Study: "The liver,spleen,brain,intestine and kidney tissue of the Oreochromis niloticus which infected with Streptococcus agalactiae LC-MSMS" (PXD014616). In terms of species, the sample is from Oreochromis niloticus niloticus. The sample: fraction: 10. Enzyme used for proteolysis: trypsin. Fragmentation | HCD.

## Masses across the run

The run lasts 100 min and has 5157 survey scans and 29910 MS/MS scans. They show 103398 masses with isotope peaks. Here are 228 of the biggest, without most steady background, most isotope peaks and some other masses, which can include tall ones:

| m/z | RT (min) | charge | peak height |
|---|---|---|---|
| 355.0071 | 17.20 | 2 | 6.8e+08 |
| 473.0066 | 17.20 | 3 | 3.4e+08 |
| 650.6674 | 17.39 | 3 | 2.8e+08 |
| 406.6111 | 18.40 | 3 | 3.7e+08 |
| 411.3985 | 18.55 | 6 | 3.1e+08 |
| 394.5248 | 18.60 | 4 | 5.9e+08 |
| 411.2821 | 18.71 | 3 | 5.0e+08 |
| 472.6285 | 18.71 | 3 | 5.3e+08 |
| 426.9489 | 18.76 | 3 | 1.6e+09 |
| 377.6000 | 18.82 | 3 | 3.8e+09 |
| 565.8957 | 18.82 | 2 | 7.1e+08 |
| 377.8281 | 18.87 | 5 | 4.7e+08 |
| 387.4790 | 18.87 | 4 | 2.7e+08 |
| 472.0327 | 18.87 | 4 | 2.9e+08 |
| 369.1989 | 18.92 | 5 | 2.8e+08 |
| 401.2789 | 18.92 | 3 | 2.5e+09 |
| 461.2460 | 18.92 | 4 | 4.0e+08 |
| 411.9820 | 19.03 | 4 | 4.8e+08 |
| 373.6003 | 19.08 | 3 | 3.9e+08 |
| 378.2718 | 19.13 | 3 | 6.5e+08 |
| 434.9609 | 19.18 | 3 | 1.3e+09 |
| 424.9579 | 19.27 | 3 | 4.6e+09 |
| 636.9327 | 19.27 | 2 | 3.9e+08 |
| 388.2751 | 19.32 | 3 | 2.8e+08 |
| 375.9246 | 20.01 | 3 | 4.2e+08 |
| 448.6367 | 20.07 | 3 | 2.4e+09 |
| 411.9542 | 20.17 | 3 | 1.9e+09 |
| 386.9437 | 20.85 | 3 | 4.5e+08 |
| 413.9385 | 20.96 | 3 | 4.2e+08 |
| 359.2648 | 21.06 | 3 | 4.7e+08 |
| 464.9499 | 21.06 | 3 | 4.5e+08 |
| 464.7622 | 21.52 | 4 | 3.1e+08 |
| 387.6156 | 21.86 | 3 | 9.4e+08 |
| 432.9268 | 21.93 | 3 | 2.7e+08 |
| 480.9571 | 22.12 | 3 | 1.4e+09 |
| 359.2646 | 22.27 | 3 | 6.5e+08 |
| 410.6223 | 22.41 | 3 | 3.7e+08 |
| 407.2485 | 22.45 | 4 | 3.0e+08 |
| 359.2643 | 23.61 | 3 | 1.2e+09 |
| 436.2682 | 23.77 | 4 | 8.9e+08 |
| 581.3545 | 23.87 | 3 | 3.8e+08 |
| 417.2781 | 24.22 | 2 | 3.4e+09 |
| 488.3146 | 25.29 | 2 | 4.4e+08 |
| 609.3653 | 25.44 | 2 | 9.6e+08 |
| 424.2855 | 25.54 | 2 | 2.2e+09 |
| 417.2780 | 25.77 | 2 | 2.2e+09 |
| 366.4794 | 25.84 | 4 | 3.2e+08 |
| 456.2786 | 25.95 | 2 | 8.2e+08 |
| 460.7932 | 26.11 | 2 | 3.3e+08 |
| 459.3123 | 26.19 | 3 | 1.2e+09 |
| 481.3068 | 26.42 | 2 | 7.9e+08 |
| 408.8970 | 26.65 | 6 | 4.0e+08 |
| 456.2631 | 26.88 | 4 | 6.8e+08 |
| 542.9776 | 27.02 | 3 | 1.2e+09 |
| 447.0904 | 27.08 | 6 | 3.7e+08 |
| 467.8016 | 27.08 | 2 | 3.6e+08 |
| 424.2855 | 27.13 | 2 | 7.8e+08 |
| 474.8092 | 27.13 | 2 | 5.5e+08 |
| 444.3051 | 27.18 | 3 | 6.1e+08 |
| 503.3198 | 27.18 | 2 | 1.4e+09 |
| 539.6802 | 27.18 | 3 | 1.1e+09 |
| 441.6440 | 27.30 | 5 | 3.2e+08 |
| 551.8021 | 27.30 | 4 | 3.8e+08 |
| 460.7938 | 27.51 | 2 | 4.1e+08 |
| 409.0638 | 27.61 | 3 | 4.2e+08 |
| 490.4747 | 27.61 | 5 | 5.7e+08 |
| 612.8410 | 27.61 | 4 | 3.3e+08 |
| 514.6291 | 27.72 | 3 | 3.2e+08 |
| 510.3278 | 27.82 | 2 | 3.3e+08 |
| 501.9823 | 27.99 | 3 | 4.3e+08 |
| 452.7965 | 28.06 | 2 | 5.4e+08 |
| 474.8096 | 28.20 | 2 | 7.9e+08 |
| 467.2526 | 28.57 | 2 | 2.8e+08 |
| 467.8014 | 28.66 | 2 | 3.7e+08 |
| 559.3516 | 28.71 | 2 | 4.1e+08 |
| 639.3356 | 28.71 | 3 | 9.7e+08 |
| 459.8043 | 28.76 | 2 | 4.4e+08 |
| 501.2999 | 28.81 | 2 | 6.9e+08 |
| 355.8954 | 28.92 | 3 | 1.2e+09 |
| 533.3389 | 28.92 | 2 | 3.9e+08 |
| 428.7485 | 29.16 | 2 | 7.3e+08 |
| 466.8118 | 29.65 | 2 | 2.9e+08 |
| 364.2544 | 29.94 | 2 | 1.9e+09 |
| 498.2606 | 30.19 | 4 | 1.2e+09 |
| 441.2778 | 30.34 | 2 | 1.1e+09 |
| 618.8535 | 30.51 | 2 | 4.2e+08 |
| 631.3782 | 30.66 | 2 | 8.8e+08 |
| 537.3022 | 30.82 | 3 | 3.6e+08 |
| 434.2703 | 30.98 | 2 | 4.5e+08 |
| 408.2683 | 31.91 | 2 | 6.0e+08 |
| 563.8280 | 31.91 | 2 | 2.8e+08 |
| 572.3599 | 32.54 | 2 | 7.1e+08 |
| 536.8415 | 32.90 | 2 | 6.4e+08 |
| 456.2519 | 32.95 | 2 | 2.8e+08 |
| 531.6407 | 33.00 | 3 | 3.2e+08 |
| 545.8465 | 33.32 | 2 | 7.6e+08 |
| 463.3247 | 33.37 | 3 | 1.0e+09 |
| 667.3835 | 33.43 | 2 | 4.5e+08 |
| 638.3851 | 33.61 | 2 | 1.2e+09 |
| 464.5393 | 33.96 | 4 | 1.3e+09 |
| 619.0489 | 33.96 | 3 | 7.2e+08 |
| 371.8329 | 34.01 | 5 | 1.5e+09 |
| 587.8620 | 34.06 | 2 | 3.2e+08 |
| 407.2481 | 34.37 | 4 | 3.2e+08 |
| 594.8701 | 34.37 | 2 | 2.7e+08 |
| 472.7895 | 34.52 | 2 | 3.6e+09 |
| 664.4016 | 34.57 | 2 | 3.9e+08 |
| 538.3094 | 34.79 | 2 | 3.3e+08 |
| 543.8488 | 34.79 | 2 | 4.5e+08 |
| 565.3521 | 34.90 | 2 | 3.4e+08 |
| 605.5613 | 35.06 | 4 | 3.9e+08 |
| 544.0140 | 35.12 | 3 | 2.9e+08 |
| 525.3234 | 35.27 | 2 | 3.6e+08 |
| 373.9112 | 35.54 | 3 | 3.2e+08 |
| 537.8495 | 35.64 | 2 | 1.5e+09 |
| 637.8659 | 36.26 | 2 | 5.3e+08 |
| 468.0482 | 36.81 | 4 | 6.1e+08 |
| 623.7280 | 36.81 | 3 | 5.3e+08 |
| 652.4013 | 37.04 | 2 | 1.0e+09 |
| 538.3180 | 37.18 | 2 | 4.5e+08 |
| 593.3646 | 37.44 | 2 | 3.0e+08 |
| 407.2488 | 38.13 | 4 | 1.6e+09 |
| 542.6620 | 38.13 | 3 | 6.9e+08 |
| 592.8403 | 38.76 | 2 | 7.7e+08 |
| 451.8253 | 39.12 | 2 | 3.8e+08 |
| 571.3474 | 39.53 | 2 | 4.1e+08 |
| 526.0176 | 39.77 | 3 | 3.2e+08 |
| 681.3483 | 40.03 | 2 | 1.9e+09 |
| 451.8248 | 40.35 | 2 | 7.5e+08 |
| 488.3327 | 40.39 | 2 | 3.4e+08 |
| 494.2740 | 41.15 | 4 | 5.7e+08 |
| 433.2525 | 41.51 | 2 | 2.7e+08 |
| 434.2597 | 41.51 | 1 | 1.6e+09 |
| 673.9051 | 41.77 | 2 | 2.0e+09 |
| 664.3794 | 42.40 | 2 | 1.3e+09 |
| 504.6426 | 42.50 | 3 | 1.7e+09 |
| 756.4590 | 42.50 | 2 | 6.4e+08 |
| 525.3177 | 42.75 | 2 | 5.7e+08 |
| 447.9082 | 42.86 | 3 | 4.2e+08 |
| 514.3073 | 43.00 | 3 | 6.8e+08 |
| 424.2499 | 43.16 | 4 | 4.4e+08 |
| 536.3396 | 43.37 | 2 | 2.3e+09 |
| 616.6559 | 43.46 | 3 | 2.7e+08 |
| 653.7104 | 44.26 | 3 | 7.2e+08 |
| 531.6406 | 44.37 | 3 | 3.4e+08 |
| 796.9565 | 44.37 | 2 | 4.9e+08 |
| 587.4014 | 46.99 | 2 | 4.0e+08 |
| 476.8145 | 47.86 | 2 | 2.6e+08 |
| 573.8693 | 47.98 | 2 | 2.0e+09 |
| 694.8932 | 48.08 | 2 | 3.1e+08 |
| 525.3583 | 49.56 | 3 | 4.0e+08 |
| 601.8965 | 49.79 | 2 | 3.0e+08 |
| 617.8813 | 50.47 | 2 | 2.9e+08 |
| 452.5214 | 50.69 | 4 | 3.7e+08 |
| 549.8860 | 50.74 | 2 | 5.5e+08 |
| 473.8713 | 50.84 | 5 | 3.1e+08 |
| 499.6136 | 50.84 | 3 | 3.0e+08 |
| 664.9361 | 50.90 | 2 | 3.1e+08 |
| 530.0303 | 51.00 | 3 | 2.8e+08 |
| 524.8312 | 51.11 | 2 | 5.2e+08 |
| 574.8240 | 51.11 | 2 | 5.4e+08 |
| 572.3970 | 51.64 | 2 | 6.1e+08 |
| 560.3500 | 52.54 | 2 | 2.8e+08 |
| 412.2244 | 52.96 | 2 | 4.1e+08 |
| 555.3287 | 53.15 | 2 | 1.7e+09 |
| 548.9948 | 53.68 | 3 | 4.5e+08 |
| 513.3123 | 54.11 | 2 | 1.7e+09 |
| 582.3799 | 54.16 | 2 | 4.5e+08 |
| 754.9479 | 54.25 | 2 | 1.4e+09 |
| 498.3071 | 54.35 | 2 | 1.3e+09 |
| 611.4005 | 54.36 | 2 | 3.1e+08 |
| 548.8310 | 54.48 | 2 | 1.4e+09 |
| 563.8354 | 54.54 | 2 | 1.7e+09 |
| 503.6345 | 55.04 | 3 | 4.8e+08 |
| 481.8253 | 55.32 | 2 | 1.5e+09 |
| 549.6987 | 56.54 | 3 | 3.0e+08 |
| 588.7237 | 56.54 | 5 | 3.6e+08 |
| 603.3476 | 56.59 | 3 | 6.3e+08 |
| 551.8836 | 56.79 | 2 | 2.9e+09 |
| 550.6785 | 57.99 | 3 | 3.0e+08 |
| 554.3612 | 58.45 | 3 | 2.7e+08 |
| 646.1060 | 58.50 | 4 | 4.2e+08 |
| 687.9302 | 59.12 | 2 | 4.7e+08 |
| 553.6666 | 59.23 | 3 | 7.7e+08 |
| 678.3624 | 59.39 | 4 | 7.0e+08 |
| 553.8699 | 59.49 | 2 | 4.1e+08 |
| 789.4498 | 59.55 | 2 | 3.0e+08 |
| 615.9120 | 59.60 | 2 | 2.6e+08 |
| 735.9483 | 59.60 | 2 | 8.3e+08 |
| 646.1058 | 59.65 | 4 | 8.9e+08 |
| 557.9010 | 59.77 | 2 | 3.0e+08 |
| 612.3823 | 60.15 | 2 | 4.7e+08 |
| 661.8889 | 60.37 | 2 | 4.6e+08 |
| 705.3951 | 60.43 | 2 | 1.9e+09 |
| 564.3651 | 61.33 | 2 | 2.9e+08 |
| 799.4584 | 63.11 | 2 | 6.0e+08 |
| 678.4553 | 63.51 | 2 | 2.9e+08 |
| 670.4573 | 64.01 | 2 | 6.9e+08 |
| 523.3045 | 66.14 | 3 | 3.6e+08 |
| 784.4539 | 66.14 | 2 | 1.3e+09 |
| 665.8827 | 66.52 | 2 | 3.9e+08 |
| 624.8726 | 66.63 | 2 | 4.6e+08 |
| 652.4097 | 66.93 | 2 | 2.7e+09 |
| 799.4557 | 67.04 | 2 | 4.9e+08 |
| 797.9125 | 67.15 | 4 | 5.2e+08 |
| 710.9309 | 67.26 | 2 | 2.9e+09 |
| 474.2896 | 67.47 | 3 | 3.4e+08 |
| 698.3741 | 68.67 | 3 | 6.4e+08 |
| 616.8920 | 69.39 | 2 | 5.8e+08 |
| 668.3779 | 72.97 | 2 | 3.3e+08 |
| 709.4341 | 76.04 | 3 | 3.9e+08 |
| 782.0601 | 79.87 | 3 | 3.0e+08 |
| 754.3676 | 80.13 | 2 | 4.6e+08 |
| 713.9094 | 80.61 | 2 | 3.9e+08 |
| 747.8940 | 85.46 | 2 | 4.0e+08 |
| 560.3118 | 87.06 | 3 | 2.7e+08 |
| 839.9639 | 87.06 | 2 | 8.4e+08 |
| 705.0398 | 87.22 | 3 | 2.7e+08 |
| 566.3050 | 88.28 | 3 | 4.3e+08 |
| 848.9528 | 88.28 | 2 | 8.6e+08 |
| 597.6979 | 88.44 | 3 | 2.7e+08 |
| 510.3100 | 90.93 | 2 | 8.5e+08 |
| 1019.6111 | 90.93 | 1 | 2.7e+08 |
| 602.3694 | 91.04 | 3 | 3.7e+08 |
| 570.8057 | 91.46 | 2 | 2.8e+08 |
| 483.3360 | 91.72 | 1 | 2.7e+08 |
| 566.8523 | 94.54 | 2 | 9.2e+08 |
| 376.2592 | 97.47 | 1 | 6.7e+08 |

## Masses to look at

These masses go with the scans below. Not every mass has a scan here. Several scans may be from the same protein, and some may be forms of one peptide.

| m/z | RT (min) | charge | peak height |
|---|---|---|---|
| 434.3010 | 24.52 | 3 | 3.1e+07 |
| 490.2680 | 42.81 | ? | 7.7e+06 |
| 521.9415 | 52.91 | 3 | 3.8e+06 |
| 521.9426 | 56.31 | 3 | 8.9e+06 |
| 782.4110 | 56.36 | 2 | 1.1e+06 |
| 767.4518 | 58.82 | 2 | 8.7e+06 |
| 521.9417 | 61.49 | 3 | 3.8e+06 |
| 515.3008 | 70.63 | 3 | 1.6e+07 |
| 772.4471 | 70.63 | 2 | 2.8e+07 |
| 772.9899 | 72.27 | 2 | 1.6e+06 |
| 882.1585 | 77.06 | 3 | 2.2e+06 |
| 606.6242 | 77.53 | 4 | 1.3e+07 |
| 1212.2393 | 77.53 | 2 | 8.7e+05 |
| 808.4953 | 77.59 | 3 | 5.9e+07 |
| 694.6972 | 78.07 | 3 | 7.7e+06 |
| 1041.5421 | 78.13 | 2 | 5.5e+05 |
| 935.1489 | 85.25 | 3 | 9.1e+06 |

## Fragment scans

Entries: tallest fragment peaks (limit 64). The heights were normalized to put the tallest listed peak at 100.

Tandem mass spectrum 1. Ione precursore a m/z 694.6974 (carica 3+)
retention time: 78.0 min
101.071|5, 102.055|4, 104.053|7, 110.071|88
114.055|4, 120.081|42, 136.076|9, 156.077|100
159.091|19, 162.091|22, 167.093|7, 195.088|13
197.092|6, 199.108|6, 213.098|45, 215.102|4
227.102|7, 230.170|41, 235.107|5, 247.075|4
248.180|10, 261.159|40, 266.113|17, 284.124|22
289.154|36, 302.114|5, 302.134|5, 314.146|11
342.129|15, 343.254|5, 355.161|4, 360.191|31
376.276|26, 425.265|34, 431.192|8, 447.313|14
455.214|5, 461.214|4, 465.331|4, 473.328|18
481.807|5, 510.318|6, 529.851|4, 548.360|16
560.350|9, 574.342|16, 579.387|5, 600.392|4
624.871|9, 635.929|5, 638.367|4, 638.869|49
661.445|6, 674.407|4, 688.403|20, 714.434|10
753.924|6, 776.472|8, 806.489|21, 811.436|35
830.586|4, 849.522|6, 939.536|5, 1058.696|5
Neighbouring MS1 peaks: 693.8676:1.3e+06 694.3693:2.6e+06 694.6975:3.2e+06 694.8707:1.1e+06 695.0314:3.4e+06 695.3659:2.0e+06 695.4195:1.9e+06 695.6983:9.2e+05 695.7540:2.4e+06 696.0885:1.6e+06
Sequence: [+229.1629]-K[+229.1629]FDLGQEVMDFTGH
Conf.: 0.99
Peak identities: immonium Q at 101.071; immonium E at 102.055; immonium M at 104.053; immonium H at 110.071; immonium F at 120.081; y1 at 156.077; y2-18 at 195.088; y2 at 213.098; intact tag at 230.170; internal-MD at 247.075; y3 at 314.146; b3^2+ at 425.265; y4 at 461.214; b4^2+ at 481.807; b5^2+ at 510.318; b6^2+ at 574.342; b7^2+ at 638.869; b8^2+ at 688.403; b9^2+ at 753.924; b10^2+ at 811.436; b3 at 849.522

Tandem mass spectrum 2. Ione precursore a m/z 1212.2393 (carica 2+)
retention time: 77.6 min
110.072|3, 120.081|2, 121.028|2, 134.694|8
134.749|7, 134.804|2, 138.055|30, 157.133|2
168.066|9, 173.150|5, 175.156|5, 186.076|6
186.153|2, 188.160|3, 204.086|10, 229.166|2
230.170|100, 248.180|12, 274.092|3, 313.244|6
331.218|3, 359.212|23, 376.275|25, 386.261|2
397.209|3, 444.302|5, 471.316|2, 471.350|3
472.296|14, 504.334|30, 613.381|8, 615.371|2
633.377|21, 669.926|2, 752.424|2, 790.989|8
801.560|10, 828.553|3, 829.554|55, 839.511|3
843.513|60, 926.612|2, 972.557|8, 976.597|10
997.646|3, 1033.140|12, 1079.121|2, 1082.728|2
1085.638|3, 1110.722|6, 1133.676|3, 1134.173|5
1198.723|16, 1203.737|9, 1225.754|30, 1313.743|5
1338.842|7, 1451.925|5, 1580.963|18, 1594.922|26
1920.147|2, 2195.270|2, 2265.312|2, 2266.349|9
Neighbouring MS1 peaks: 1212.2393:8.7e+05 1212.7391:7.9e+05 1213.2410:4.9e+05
Sequence: [+229.1629]-EIK[+229.1629]PALDLLEPIEQK[+229.1629]
Conf.: 0.99
Peak identities: intact tag at 230.170; a1 at 331.218; b1 at 359.212; y1 at 376.275; internal-PALD at 397.209; a2 at 444.302; internal-IK[+229.1629] at 471.350; b2 at 472.296; y2 at 504.334; b7^2+ at 613.381; y3-18 at 615.371; y3 at 633.377; b8^2+ at 669.926; b10^2+ at 790.989; a3 at 801.560; b3 at 829.554; b11^2+ at 839.511; y5 at 843.513; b4 at 926.612; y6 at 972.557; y13^2+ at 976.597; b5 at 997.646; y14^2+ at 1033.140; a6 at 1082.728; y7 at 1085.638; b6 at 1110.722; y8 at 1198.723; precursor-17^2+ at 1203.737; b7 at 1225.754; y9 at 1313.743; b8 at 1338.842; b9 at 1451.925; b10 at 1580.963; y12 at 1594.922; b13 at 1920.147

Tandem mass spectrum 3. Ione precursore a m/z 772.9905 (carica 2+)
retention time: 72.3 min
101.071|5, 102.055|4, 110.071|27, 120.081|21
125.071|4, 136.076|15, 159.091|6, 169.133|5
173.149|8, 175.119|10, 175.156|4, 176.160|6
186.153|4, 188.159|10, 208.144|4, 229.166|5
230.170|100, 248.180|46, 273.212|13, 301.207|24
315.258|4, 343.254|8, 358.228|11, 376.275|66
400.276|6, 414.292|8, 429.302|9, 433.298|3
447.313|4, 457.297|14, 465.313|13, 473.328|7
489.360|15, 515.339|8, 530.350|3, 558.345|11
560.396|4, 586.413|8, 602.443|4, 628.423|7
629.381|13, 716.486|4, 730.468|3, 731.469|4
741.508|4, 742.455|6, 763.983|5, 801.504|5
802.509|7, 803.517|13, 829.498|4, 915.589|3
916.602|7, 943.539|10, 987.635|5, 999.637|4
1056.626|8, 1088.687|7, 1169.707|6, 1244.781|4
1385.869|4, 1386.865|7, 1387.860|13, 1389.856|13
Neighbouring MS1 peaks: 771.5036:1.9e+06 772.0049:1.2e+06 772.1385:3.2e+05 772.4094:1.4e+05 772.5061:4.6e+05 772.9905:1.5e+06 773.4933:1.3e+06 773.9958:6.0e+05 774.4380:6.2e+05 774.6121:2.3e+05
Sequence: [+229.1629]-AGVTALSNILK[+229.1629]
Conf.: 0.99
Peak identities: intact tag at 230.170; a1 at 273.212; b1 at 301.207; b2 at 358.228; y1 at 376.275; a3 at 429.302; b3 at 457.297; y2 at 489.360; a4 at 530.350; b4 at 558.345; y3 at 602.443; b5 at 629.381; y4 at 716.486; precursor-18^2+ at 763.983; a7 at 801.504; y5 at 803.517; b7 at 829.498; y6 at 916.602; b8 at 943.539; y7 at 987.635; b9 at 1056.626; y8 at 1088.687; b10 at 1169.707; y10 at 1244.781

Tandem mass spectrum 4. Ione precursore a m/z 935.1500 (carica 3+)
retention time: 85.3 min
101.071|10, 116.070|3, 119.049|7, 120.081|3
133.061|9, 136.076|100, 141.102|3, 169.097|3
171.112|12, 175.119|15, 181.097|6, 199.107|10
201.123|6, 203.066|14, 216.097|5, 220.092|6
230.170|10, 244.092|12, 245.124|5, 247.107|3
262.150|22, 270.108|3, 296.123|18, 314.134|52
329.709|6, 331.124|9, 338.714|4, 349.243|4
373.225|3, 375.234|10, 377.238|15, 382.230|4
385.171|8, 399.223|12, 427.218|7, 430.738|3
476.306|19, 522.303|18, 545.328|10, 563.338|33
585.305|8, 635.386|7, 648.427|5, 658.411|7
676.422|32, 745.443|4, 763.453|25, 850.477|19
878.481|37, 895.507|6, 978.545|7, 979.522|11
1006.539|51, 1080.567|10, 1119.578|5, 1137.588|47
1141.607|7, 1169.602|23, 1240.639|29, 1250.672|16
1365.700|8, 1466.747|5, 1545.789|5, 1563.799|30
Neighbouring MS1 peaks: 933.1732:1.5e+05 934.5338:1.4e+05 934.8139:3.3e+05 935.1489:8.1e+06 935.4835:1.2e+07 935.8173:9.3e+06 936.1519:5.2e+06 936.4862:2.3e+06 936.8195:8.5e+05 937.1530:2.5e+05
Sequence: [+229.1629]-FVSISDQYAPTDIGTESQIFISR
Conf.: 0.99
Peak identities: immonium Q at 101.071; immonium F at 120.081; immonium Y at 136.076; internal-AP-28 at 141.102; internal-AP at 169.097; internal-IG at 171.112; y1 at 175.119; internal-PT-18 at 181.097; internal-PT at 199.107; internal-SI at 201.123; internal-SD at 203.066; internal-SQ at 216.097; intact tag at 230.170; internal-DQ at 244.092; y2-17 at 245.124; y2 at 262.150; internal-PTD-18 at 296.123; internal-PTD at 314.134; internal-SDQ at 331.124; a1 at 349.243; y6-18^2+ at 373.225; y3 at 375.234; b1 at 377.238; y6^2+ at 382.230; internal-APTD at 385.171; internal-PTDI at 427.218; b2 at 476.306; y4 at 522.303; b3-18 at 545.328; b3 at 563.338; y5 at 635.386; a4 at 648.427; b4-18 at 658.411; b4 at 676.422; b5-18 at 745.443; b5 at 763.453; y7 at 850.477; b6 at 878.481; a7 at 978.545; y8 at 979.522; b7 at 1006.539; y9 at 1080.567; y10-18 at 1119.578; y10 at 1137.588; a8 at 1141.607; b8 at 1169.602; b9 at 1240.639; y11 at 1250.672; y12 at 1365.700; y13 at 1466.747; y14-18 at 1545.789; y14 at 1563.799

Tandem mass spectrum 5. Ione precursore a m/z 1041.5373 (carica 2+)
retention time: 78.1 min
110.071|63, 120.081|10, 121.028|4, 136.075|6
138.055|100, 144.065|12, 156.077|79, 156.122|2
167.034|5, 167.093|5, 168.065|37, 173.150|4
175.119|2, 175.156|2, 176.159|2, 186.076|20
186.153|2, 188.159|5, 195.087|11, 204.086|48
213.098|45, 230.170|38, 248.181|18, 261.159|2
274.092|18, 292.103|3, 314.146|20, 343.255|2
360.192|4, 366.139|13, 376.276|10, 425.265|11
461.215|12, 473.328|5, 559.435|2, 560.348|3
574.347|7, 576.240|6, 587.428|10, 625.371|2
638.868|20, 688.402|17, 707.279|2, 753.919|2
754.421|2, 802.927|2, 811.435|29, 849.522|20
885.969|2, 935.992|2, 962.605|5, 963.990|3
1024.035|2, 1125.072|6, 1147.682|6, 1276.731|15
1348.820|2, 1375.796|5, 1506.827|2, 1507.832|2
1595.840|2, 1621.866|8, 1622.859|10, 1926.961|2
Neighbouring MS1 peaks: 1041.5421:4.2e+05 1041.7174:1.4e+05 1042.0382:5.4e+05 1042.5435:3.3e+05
The same neutral mass as scan 1, at another charge and at about the same time. Recurring here: that scan's b7^2+, b8^2+, b9^2+, b10^2+, y1, y2, y3 and y4.
Sequence: [+229.1629]-K[+229.1629]FDLGQEVMDFTGH
Conf.: 0.99
Peak identities: immonium H at 110.071; immonium F at 120.081; y1 at 156.077; y2-18 at 195.087; y2 at 213.098; intact tag at 230.170; y3 at 314.146; y4 at 461.215; a1 at 559.435; y5 at 576.240; b1 at 587.428; b7^2+ at 638.868; b8^2+ at 688.402; y6 at 707.279; b9^2+ at 753.919; b9^2+ iso1 at 754.421; b10-17^2+ at 802.927; b10^2+ at 811.435; b3 at 849.522; b4 at 962.605; b6 at 1147.682; b7 at 1276.731; b8 at 1375.796; b9 at 1506.827; b9 iso1 at 1507.832; b10 at 1621.866; b10 iso1 at 1622.859

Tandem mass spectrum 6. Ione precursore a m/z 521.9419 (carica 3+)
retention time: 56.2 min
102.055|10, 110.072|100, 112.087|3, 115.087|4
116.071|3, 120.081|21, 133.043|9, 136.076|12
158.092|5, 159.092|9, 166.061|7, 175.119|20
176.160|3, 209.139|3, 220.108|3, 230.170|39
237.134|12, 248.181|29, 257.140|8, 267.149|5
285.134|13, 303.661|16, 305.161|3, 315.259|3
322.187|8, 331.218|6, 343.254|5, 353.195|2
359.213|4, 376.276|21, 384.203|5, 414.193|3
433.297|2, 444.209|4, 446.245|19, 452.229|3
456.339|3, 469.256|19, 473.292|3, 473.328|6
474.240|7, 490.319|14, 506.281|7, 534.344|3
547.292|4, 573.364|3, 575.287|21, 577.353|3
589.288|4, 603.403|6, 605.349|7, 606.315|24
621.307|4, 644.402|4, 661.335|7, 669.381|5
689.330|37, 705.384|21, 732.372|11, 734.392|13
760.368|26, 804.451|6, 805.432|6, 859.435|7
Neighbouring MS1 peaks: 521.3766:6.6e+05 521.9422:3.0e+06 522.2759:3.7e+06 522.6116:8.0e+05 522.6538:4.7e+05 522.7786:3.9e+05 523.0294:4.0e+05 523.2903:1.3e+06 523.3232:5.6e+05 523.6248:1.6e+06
Sequence: [+229.1629]-TN[+0.9840]ENAVVHFFR
Conf.: 0.99
Peak identities: immonium E at 102.055; immonium H at 110.072; immonium R-17 at 112.087; immonium F at 120.081; y1-17 at 158.092; y1 at 175.119; internal-VH-28 at 209.139; intact tag at 230.170; internal-VH at 237.134; internal-HF-28 at 257.140; internal-HF at 285.134; y4^2+ at 303.661; y2-17 at 305.161; y2 at 322.187; b1 at 331.218; y5^2+ at 353.195; internal-VHF at 384.203; b2 at 446.245; y3-17 at 452.229; y3 at 469.256; a3 at 547.292; b3 at 575.287; y4-17 at 589.288; y4 at 606.315; a4 at 661.335; b4 at 689.330; y5 at 705.384; a5 at 732.372; b5 at 760.368; y6 at 804.451; b6 at 859.435

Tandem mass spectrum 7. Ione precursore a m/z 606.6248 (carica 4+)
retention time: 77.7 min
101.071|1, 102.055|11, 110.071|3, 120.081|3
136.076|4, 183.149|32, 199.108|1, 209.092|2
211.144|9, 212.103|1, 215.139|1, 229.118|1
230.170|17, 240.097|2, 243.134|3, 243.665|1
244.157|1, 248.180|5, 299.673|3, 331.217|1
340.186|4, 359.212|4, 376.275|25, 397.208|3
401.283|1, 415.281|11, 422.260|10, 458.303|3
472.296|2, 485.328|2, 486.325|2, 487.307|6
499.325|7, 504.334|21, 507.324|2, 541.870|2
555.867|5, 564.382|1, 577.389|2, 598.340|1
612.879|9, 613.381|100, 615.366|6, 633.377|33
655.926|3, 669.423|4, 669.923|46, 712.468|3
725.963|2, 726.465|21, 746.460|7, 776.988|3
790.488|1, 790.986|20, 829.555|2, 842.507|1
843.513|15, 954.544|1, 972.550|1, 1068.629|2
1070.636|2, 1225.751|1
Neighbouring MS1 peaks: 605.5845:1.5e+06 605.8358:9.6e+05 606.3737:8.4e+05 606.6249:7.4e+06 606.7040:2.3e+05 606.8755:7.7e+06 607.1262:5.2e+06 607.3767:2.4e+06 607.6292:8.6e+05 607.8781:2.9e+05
Same neutral mass as scan 2, at another charge and at about the same time. Shared peaks include that scan's b7^2+, b8^2+, b10^2+, y1, y2, y3, y5 and y6.
Sequence: [+229.1629]-EIK[+229.1629]PALDLLEPIEQK[+229.1629]
Conf.: 0.99
Peak identities: immonium Q at 101.071; immonium E at 102.055; internal-PI-28 at 183.149; internal-PI at 211.144; internal-LE-28 at 215.139; internal-LD at 229.118; intact tag at 230.170; internal-LE at 243.134; y2-17^2+ at 244.157; a1 at 331.217; internal-LEP at 340.186; b1 at 359.212; y1 at 376.275; internal-PALD at 397.208; b3^2+ at 415.281; y5^2+ at 422.260; b2 at 472.296; y2-18 at 486.325; y2-17 at 487.307; b5^2+ at 499.325; y2 at 504.334; b6^2+ at 555.867; b7^2+ at 613.381; y3-18 at 615.366; y3 at 633.377; b8^2+ at 669.923; b9^2+ at 726.465; y4 at 746.460; b10^2+ at 790.986; b3 at 829.555; y5 at 843.513; y6-18 at 954.544; y6 at 972.550; b7 at 1225.751

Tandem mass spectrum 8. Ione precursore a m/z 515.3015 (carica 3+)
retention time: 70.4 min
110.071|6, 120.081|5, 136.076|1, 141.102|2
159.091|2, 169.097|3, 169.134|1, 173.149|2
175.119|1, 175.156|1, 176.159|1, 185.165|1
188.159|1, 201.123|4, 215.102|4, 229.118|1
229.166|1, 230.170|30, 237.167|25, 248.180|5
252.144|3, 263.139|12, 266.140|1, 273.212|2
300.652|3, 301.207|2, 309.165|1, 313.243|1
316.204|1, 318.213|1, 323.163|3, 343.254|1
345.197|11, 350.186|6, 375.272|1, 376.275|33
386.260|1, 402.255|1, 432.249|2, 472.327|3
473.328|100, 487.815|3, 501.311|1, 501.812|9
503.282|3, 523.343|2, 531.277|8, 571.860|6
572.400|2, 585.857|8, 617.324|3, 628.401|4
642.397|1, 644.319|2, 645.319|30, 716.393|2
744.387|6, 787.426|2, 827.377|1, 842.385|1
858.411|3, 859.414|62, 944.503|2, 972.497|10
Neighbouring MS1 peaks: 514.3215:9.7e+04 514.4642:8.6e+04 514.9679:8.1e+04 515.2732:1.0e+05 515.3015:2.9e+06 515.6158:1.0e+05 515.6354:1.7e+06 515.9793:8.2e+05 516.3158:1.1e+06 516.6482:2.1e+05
Sequence: [+229.1629]-DWNVDLVPK[+229.1629]
Conf.: 0.99
Peak identities: immonium W at 159.091; internal-DL-28 at 201.123; internal-VD at 215.102; internal-DL at 229.118; intact tag at 230.170; y2^2+ at 237.167; b1 at 345.197; y1 at 376.275; y2 at 473.328; a2 at 503.282; b2 at 531.277; y3 at 572.400; a3 at 617.324; b3 at 645.319; a4 at 716.393; b4 at 744.387; b5-17 at 842.385; b5 at 859.414; a6 at 944.503; b6 at 972.497

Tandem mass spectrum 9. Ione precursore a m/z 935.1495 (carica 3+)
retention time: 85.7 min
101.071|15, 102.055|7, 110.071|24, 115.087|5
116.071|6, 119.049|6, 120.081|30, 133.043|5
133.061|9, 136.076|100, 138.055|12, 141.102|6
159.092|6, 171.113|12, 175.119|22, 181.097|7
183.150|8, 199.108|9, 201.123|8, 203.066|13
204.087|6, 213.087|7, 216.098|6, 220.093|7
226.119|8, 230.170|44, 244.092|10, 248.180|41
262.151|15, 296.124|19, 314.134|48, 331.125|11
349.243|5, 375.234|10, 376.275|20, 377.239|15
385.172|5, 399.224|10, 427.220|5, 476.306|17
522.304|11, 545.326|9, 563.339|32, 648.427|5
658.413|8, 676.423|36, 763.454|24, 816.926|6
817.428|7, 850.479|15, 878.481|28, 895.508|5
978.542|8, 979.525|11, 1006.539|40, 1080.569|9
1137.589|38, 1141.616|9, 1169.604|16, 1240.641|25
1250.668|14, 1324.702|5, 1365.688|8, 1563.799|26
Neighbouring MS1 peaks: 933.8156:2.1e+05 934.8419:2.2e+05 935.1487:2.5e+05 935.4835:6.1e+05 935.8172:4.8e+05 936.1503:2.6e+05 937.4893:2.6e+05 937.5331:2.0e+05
Same precursor as scan 4 and at about the same time. The peaks in common include scan 4's y4, y7, y8, y9, y10, y11, y12 and y14.
Sequence: [+229.1629]-FVSISDQYAPTDIGTESQIFISR
Conf.: 0.99
Peak identities: immonium Q at 101.071; immonium E at 102.055; immonium F at 120.081; immonium Y at 136.076; internal-IG at 171.113; y1 at 175.119; internal-PT-18 at 181.097; internal-PT at 199.108; internal-SI at 201.123; internal-SD at 203.066; internal-SQ at 216.098; intact tag at 230.170; internal-DQ at 244.092; y2 at 262.151; internal-PTD-18 at 296.124; internal-PTD at 314.134; internal-SDQ at 331.125; a1 at 349.243; y3 at 375.234; b1 at 377.239; internal-APTD at 385.172; internal-PTDI at 427.220; b2 at 476.306; y4 at 522.304; b3-18 at 545.326; b3 at 563.339; a4 at 648.427; b4-18 at 658.413; b4 at 676.423; b5 at 763.454; y7 at 850.479; b6 at 878.481; a7 at 978.542; y8 at 979.525; b7 at 1006.539; y9 at 1080.569; y10 at 1137.589; a8 at 1141.616; b8 at 1169.604; b9 at 1240.641; y11 at 1250.668; y12 at 1365.688; y14 at 1563.799

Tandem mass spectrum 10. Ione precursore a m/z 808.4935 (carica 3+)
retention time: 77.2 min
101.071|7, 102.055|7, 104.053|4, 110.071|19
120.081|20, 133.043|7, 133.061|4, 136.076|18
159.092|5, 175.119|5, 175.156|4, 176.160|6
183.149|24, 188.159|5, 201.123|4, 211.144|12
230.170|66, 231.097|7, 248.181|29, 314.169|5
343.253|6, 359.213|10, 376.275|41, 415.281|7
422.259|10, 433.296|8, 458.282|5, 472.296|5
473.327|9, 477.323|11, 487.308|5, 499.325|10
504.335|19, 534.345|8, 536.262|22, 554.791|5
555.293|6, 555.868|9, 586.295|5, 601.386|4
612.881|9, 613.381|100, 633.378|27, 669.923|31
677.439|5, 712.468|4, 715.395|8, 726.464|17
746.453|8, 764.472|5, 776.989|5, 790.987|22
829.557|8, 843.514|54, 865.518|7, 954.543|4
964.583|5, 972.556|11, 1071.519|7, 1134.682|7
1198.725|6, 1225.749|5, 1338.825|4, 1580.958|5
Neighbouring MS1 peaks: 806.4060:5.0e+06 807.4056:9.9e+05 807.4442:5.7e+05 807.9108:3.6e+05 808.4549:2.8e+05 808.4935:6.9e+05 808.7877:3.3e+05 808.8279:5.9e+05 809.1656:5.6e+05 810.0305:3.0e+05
The same neutral mass as scan 2, in a different charge state and at about the same time. Recurring here: scan 2's b10, b10^2+, y1, y2, y3, y5, y6 and y8.
Sequence: [+229.1629]-EIK[+229.1629]PALDLLEPIEQK[+229.1629]
Conf.: 0.99
Peak identities: immonium Q at 101.071; immonium E at 102.055; internal-PI-28 at 183.149; internal-PI at 211.144; intact tag at 230.170; b1 at 359.213; y1 at 376.275; b3^2+ at 415.281; y5^2+ at 422.259; b2 at 472.296; y2-17 at 487.308; b5^2+ at 499.325; y2 at 504.335; b6^2+ at 555.868; b7^2+ at 613.381; y3 at 633.378; b8^2+ at 669.923; b9^2+ at 726.464; y4 at 746.453; b10^2+ at 790.987; b3 at 829.557; y5 at 843.514; y6-18 at 954.543; y6 at 972.556; y8 at 1198.725; b7 at 1225.749; b10 at 1580.958

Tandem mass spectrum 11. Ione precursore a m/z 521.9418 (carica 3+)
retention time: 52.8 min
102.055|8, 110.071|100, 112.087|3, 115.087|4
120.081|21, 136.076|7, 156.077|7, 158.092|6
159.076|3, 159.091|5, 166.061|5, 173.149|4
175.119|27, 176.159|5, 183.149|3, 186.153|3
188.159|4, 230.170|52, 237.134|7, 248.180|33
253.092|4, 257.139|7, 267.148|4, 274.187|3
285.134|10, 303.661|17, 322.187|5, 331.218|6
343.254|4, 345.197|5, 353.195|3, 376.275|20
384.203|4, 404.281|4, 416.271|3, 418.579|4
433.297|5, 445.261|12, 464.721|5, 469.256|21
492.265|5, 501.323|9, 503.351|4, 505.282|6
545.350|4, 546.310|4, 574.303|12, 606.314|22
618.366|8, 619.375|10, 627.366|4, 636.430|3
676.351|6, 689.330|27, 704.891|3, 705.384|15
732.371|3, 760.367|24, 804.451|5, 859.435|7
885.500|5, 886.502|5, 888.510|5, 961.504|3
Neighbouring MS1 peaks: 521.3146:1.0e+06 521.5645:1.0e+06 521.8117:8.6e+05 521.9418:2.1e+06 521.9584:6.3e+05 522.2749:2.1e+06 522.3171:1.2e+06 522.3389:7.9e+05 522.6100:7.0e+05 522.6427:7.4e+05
The same precursor as scan 6, but 3 min earlier. A modification may sit on another residue here, which would move the fragments between the two sites. Shared peaks include that scan's y1, y2, y3, y4, y4^2+, y5, y5^2+ and y6.
Sequence: [+229.1629]-TNEN[+0.9840]AVVHFFR
Conf.: 0.99
Peak identities: immonium E at 102.055; immonium H at 110.071; immonium R-17 at 112.087; immonium F at 120.081; y1-17 at 158.092; y1 at 175.119; intact tag at 230.170; internal-VH at 237.134; internal-HF-28 at 257.139; internal-HF at 285.134; y4^2+ at 303.661; y2 at 322.187; b1 at 331.218; y5^2+ at 353.195; internal-VHF at 384.203; b2 at 445.261; y3 at 469.256; a3 at 546.310; b3 at 574.303; y4 at 606.314; b4 at 689.330; y5 at 705.384; a5 at 732.371; b5 at 760.367; y6 at 804.451; b6 at 859.435

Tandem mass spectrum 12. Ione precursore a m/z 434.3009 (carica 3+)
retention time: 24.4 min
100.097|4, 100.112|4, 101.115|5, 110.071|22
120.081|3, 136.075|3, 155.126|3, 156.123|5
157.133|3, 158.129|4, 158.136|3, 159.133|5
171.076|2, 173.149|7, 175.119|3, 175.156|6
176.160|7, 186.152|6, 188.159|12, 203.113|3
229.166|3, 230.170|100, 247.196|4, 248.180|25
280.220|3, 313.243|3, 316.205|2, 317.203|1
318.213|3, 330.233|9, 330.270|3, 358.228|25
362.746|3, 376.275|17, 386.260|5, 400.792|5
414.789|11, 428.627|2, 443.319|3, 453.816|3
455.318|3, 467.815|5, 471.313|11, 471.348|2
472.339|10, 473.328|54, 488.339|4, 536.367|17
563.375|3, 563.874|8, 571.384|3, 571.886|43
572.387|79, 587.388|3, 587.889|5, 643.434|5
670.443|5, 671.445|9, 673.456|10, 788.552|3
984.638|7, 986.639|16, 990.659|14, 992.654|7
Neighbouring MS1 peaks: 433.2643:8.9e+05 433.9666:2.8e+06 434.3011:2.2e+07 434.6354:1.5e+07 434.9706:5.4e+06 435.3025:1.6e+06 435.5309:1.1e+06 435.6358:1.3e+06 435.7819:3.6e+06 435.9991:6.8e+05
Sequence: no peptide assigned

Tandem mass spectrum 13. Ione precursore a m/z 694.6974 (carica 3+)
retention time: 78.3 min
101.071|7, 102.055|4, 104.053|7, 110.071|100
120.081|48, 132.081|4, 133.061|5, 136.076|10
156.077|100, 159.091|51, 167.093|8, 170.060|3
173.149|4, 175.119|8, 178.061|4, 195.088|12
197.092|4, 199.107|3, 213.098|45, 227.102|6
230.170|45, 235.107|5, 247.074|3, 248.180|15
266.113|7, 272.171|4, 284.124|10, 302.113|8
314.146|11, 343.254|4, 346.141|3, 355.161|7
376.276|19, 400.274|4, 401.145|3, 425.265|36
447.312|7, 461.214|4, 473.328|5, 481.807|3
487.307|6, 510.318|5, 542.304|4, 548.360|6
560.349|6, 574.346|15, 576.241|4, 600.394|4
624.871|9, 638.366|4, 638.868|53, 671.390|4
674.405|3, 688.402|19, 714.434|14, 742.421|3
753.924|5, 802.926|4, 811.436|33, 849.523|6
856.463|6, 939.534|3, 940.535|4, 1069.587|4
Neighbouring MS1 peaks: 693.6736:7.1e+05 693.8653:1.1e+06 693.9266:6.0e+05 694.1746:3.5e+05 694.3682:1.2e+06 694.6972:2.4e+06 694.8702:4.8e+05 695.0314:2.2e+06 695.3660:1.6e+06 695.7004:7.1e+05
Same precursor as scan 1 and at about the same time. Recurring here: that scan's b7^2+, b8^2+, b9^2+, b10^2+, y1, y2, y3 and y4.
Sequence: [+229.1629]-K[+229.1629]FDLGQEVMDFTGH
Conf.: 0.99
Peak identities: immonium Q at 101.071; immonium E at 102.055; immonium M at 104.053; immonium H at 110.071; immonium F at 120.081; y1 at 156.077; y2-18 at 195.088; y2 at 213.098; intact tag at 230.170; internal-MD at 247.074; y3 at 314.146; internal-VMD at 346.141; b3^2+ at 425.265; y4 at 461.214; b4^2+ at 481.807; b5^2+ at 510.318; b6^2+ at 574.346; y5 at 576.241; b7^2+ at 638.868; b8^2+ at 688.402; b9^2+ at 753.924; b10-17^2+ at 802.926; b10^2+ at 811.436; b3 at 849.523

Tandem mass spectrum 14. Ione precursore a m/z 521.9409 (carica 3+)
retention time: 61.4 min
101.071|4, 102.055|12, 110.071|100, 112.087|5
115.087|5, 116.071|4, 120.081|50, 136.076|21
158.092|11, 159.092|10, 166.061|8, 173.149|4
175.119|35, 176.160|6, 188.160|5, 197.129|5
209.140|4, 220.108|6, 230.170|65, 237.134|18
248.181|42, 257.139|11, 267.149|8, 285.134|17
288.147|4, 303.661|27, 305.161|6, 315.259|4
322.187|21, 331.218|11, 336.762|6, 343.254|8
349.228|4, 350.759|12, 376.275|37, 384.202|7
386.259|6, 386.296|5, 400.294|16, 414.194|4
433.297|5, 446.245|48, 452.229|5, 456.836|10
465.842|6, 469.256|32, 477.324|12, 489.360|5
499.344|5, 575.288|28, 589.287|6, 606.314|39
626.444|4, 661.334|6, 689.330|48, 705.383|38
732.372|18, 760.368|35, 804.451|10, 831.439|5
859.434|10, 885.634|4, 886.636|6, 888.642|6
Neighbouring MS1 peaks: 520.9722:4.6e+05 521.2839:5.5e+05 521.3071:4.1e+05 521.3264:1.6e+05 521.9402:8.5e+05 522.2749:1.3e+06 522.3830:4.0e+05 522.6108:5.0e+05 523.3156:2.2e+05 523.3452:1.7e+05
The same precursor as scan 11, but 9 min later. A modification may sit on another residue here, which would move the fragments between the two sites. Recurring here: that scan's b6, y1, y2, y3, y4, y4^2+, y5 and y6.
Sequence: [+229.1629]-TN[+0.9840]ENAVVHFFR
Conf.: 0.99
Peak identities: immonium E at 102.055; immonium H at 110.071; immonium R-17 at 112.087; immonium F at 120.081; y1-17 at 158.092; y1 at 175.119; internal-VH-28 at 209.140; intact tag at 230.170; internal-VH at 237.134; internal-HF-28 at 257.139; internal-HF at 285.134; y4^2+ at 303.661; y2-17 at 305.161; y2 at 322.187; b1 at 331.218; internal-VHF at 384.202; b2 at 446.245; y3-17 at 452.229; y3 at 469.256; b3 at 575.288; y4-17 at 589.287; y4 at 606.314; a4 at 661.334; b4 at 689.330; y5 at 705.383; a5 at 732.372; b5 at 760.368; y6 at 804.451; a6 at 831.439; b6 at 859.434

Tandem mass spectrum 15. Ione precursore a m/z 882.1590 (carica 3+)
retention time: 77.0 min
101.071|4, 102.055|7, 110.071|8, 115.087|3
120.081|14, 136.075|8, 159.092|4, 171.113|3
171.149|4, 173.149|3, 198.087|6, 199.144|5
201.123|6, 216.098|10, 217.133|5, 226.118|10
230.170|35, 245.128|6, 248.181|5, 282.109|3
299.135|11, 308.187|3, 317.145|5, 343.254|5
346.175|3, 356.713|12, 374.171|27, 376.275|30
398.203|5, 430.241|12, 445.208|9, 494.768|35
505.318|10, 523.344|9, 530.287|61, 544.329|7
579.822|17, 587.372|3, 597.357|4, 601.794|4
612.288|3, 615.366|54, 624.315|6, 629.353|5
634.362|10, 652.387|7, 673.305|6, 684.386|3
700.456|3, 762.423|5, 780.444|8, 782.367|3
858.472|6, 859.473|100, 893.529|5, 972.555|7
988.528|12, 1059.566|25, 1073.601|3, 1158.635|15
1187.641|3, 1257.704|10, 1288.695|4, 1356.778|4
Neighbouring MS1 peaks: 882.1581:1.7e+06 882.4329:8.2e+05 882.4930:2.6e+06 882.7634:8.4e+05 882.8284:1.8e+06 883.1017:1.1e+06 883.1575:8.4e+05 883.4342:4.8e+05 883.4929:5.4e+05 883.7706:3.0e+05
Sequence: [+229.1629]-INSAPFEAVVVTNTIPQEEK[+229.1629]
Conf.: 0.99
Peak identities: immonium Q at 101.071; immonium E at 102.055; immonium F at 120.081; internal-AV at 171.113; internal-VV-28 at 171.149; internal-TN-18 at 198.087; internal-VV at 199.144; internal-VT at 201.123; internal-TN at 216.098; internal-PF-28 at 217.133; internal-PQ at 226.118; intact tag at 230.170; internal-PF at 245.128; internal-TNT-18 at 299.135; internal-TNT at 317.145; b1 at 343.254; internal-PFE at 374.171; y1 at 376.275; y5^2+ at 430.241; internal-APFE at 445.208; y2 at 505.318; b3 at 544.329; a4 at 587.372; b4-18 at 597.357; b4 at 615.366; y3 at 634.362; y4 at 762.423; y6 at 972.555; b7 at 988.528; b8 at 1059.566; y7 at 1073.601; b9 at 1158.635; y8 at 1187.641; b10 at 1257.704; y9 at 1288.695; b11 at 1356.778

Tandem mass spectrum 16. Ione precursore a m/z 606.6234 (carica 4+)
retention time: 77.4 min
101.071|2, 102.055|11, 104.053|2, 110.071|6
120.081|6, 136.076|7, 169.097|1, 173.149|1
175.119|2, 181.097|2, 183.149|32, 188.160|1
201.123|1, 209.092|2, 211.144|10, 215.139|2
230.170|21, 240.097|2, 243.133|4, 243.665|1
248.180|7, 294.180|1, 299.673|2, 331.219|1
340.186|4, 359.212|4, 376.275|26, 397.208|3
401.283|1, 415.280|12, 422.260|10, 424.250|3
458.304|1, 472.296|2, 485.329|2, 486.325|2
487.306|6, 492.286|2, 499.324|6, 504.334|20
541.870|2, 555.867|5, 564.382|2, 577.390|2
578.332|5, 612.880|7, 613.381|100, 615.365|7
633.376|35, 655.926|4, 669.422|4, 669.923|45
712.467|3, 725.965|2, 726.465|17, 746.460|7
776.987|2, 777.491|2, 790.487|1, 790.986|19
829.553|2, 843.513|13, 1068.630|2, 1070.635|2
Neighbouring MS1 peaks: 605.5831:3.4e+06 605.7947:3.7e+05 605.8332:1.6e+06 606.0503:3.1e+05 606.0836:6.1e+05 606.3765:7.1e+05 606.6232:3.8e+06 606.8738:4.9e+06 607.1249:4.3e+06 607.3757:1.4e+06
The same neutral mass as scan 2, in a different charge state and at about the same time. Shared peaks include that scan's b3, b7^2+, b8^2+, b10^2+, y1, y2, y3 and y5.
Sequence: [+229.1629]-EIK[+229.1629]PALDLLEPIEQK[+229.1629]
Conf.: 0.99
Peak identities: immonium Q at 101.071; immonium E at 102.055; internal-PA at 169.097; internal-PI-28 at 183.149; internal-PI at 211.144; internal-LE-28 at 215.139; intact tag at 230.170; internal-LE at 243.133; a1 at 331.219; internal-LEP at 340.186; b1 at 359.212; y1 at 376.275; internal-PALD at 397.208; b3^2+ at 415.280; y5^2+ at 422.260; b2 at 472.296; y2-18 at 486.325; y2-17 at 487.306; b5^2+ at 499.324; y2 at 504.334; b6^2+ at 555.867; b7^2+ at 613.381; y3-18 at 615.365; y3 at 633.376; b8^2+ at 669.923; b9^2+ at 726.465; y4 at 746.460; b10^2+ at 790.986; b3 at 829.553; y5 at 843.513

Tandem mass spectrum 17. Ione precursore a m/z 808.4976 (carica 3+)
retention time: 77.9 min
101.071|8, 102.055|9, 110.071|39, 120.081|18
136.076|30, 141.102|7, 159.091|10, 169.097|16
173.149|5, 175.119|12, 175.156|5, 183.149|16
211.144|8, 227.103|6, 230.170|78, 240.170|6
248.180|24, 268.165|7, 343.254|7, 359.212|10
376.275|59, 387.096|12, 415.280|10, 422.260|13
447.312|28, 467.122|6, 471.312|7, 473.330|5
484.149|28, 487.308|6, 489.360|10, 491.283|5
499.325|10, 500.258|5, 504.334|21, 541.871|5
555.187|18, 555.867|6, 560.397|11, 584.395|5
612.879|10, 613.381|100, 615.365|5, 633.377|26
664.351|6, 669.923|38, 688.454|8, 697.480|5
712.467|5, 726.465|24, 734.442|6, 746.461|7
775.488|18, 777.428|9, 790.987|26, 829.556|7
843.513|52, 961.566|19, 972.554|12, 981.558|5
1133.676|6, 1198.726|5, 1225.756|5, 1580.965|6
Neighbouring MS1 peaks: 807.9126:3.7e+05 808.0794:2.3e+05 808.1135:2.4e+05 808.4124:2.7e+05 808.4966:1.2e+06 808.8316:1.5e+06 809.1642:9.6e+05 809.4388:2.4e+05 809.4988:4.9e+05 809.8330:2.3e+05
Same neutral mass as scan 7, at another charge and at about the same time. Recurring here: scan 7's b10^2+, y1, y2, y3, y4, y5, y5^2+ and y6.
Sequence: [+229.1629]-EIK[+229.1629]PALDLLEPIEQK[+229.1629]
Conf.: 0.99
Peak identities: immonium Q at 101.071; immonium E at 102.055; internal-PA-28 at 141.102; internal-PA at 169.097; internal-PI-28 at 183.149; internal-PI at 211.144; internal-EP at 227.103; intact tag at 230.170; b1 at 359.212; y1 at 376.275; b3^2+ at 415.280; y5^2+ at 422.260; y2-17 at 487.308; b5^2+ at 499.325; y2 at 504.334; b6^2+ at 555.867; b7^2+ at 613.381; y3-18 at 615.365; y3 at 633.377; b8^2+ at 669.923; b9^2+ at 726.465; y4 at 746.461; b10^2+ at 790.987; b3 at 829.556; y5 at 843.513; y6 at 972.554; y8 at 1198.726; b7 at 1225.756; b10 at 1580.965

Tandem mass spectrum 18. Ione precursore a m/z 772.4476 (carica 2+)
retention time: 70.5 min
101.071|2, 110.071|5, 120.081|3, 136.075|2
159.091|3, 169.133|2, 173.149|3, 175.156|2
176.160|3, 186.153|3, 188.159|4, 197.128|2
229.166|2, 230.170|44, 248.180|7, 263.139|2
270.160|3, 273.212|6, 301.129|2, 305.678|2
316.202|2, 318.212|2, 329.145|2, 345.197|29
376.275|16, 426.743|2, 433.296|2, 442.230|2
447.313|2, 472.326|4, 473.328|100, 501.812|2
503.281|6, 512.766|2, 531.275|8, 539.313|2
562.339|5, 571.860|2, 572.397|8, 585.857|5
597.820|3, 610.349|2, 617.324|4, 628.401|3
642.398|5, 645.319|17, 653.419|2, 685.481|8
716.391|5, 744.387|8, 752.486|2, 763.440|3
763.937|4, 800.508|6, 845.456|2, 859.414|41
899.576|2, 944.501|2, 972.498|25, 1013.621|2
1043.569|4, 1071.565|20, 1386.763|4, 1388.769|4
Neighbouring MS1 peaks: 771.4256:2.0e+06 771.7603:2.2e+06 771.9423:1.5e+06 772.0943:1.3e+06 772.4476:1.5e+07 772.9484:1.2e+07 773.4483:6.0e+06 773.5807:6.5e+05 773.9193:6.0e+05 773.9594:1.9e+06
The same neutral mass as scan 8, in a different charge state and at about the same time. Recurring here: that scan's b2, b3, b4, b5, b6, y1, y2 and y3.
Sequence: [+229.1629]-DWNVDLVPK[+229.1629]
Conf.: 0.99
Peak identities: immonium W at 159.091; internal-VP-28 at 169.133; internal-VP at 197.128; intact tag at 230.170; internal-WN at 301.129; internal-NVD at 329.145; b1 at 345.197; y1 at 376.275; internal-NVDL at 442.230; y2 at 473.328; a2 at 503.281; b2 at 531.275; y3 at 572.397; a3 at 617.324; b3 at 645.319; y4 at 685.481; a4 at 716.391; b4 at 744.387; precursor-18^2+ at 763.440; precursor-17^2+ at 763.937; y5 at 800.508; b5 at 859.414; y6 at 899.576; a6 at 944.501; b6 at 972.498; y7 at 1013.621; a7 at 1043.569; b7 at 1071.565

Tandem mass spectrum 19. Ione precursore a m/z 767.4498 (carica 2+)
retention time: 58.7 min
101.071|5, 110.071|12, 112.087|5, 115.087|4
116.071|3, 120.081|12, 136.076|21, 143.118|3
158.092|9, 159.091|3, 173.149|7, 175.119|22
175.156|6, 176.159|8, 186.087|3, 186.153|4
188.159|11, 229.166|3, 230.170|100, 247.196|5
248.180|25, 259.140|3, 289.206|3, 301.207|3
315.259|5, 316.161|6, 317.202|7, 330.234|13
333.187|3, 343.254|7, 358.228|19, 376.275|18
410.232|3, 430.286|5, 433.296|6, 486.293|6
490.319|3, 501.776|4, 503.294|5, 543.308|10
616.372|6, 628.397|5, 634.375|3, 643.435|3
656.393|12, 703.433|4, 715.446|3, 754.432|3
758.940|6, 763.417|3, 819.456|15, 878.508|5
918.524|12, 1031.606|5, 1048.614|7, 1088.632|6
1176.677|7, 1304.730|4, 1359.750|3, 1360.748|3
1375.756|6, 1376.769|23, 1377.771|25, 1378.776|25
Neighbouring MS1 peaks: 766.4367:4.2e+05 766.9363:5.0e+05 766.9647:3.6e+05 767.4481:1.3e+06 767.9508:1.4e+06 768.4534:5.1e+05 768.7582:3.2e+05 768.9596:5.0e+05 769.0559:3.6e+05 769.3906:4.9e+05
Sequence: [+229.1629]-QQGIYVIGIGTR
Conf.: 0.99
Peak identities: immonium Q at 101.071; immonium R-17 at 112.087; immonium Y at 136.076; y1-17 at 158.092; y1 at 175.119; intact tag at 230.170; y2-17 at 259.140; y3-17 at 316.161; a1 at 330.234; y3 at 333.187; b1 at 358.228; y5 at 503.294; b3 at 543.308; y6 at 616.372; a4 at 628.397; b4 at 656.393; y7 at 715.446; precursor-17^2+ at 758.940; b5 at 819.456; y8 at 878.508; b6 at 918.524; b7 at 1031.606; y10 at 1048.614; b8 at 1088.632; y11 at 1176.677

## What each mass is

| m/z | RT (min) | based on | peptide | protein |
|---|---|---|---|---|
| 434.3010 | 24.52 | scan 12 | not assigned | - |
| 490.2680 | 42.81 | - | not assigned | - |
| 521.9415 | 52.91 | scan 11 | [+229.1629]-TNEN[+0.9840]AVVHFFR | mbpa |
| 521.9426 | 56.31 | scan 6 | [+229.1629]-TN[+0.9840]ENAVVHFFR | mbpa |
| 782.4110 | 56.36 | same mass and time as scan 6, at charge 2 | [+229.1629]-TN[+0.9840]ENAVVHFFR | mbpa |
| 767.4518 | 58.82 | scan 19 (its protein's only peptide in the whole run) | [+229.1629]-QQGIYVIGIGTR | VWFA domain-containing protein (A0A669B3T1) (rests on one peptide) |
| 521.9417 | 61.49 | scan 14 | [+229.1629]-TN[+0.9840]ENAVVHFFR | mbpa |
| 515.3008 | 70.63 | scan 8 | [+229.1629]-DWNVDLVPK[+229.1629] | GDI2 |
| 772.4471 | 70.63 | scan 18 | [+229.1629]-DWNVDLVPK[+229.1629] | GDI2 |
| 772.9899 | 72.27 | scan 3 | [+229.1629]-AGVTALSNILK[+229.1629] | RTRAF |
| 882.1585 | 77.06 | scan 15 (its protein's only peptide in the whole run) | [+229.1629]-INSAPFEAVVVTNTIPQEEK[+229.1629] | ribose-phosphate diphosphokinase (A0A669CGJ7) (rests on one peptide) |
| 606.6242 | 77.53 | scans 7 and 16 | [+229.1629]-EIK[+229.1629]PALDLLEPIEQK[+229.1629] | GDI2 |
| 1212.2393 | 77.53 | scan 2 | [+229.1629]-EIK[+229.1629]PALDLLEPIEQK[+229.1629] | GDI2 |
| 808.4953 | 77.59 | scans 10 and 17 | [+229.1629]-EIK[+229.1629]PALDLLEPIEQK[+229.1629] | GDI2 |
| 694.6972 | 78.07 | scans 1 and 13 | [+229.1629]-K[+229.1629]FDLGQEVMDFTGH | GDI2 |
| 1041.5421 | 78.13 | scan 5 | [+229.1629]-K[+229.1629]FDLGQEVMDFTGH | GDI2 |
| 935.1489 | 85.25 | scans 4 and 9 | [+229.1629]-FVSISDQYAPTDIGTESQIFISR | GDI2 |

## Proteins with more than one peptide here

- Scans 1, 2, 4, 5, 7, 8, 9, 10, 13, 16, 17 and 18: 4 peptides of Rab GDP dissociation inhibitor (GDI2, A0A669EVR0). These scans cover residues 71-79, 174-187 and 365-402 of its 447 residues.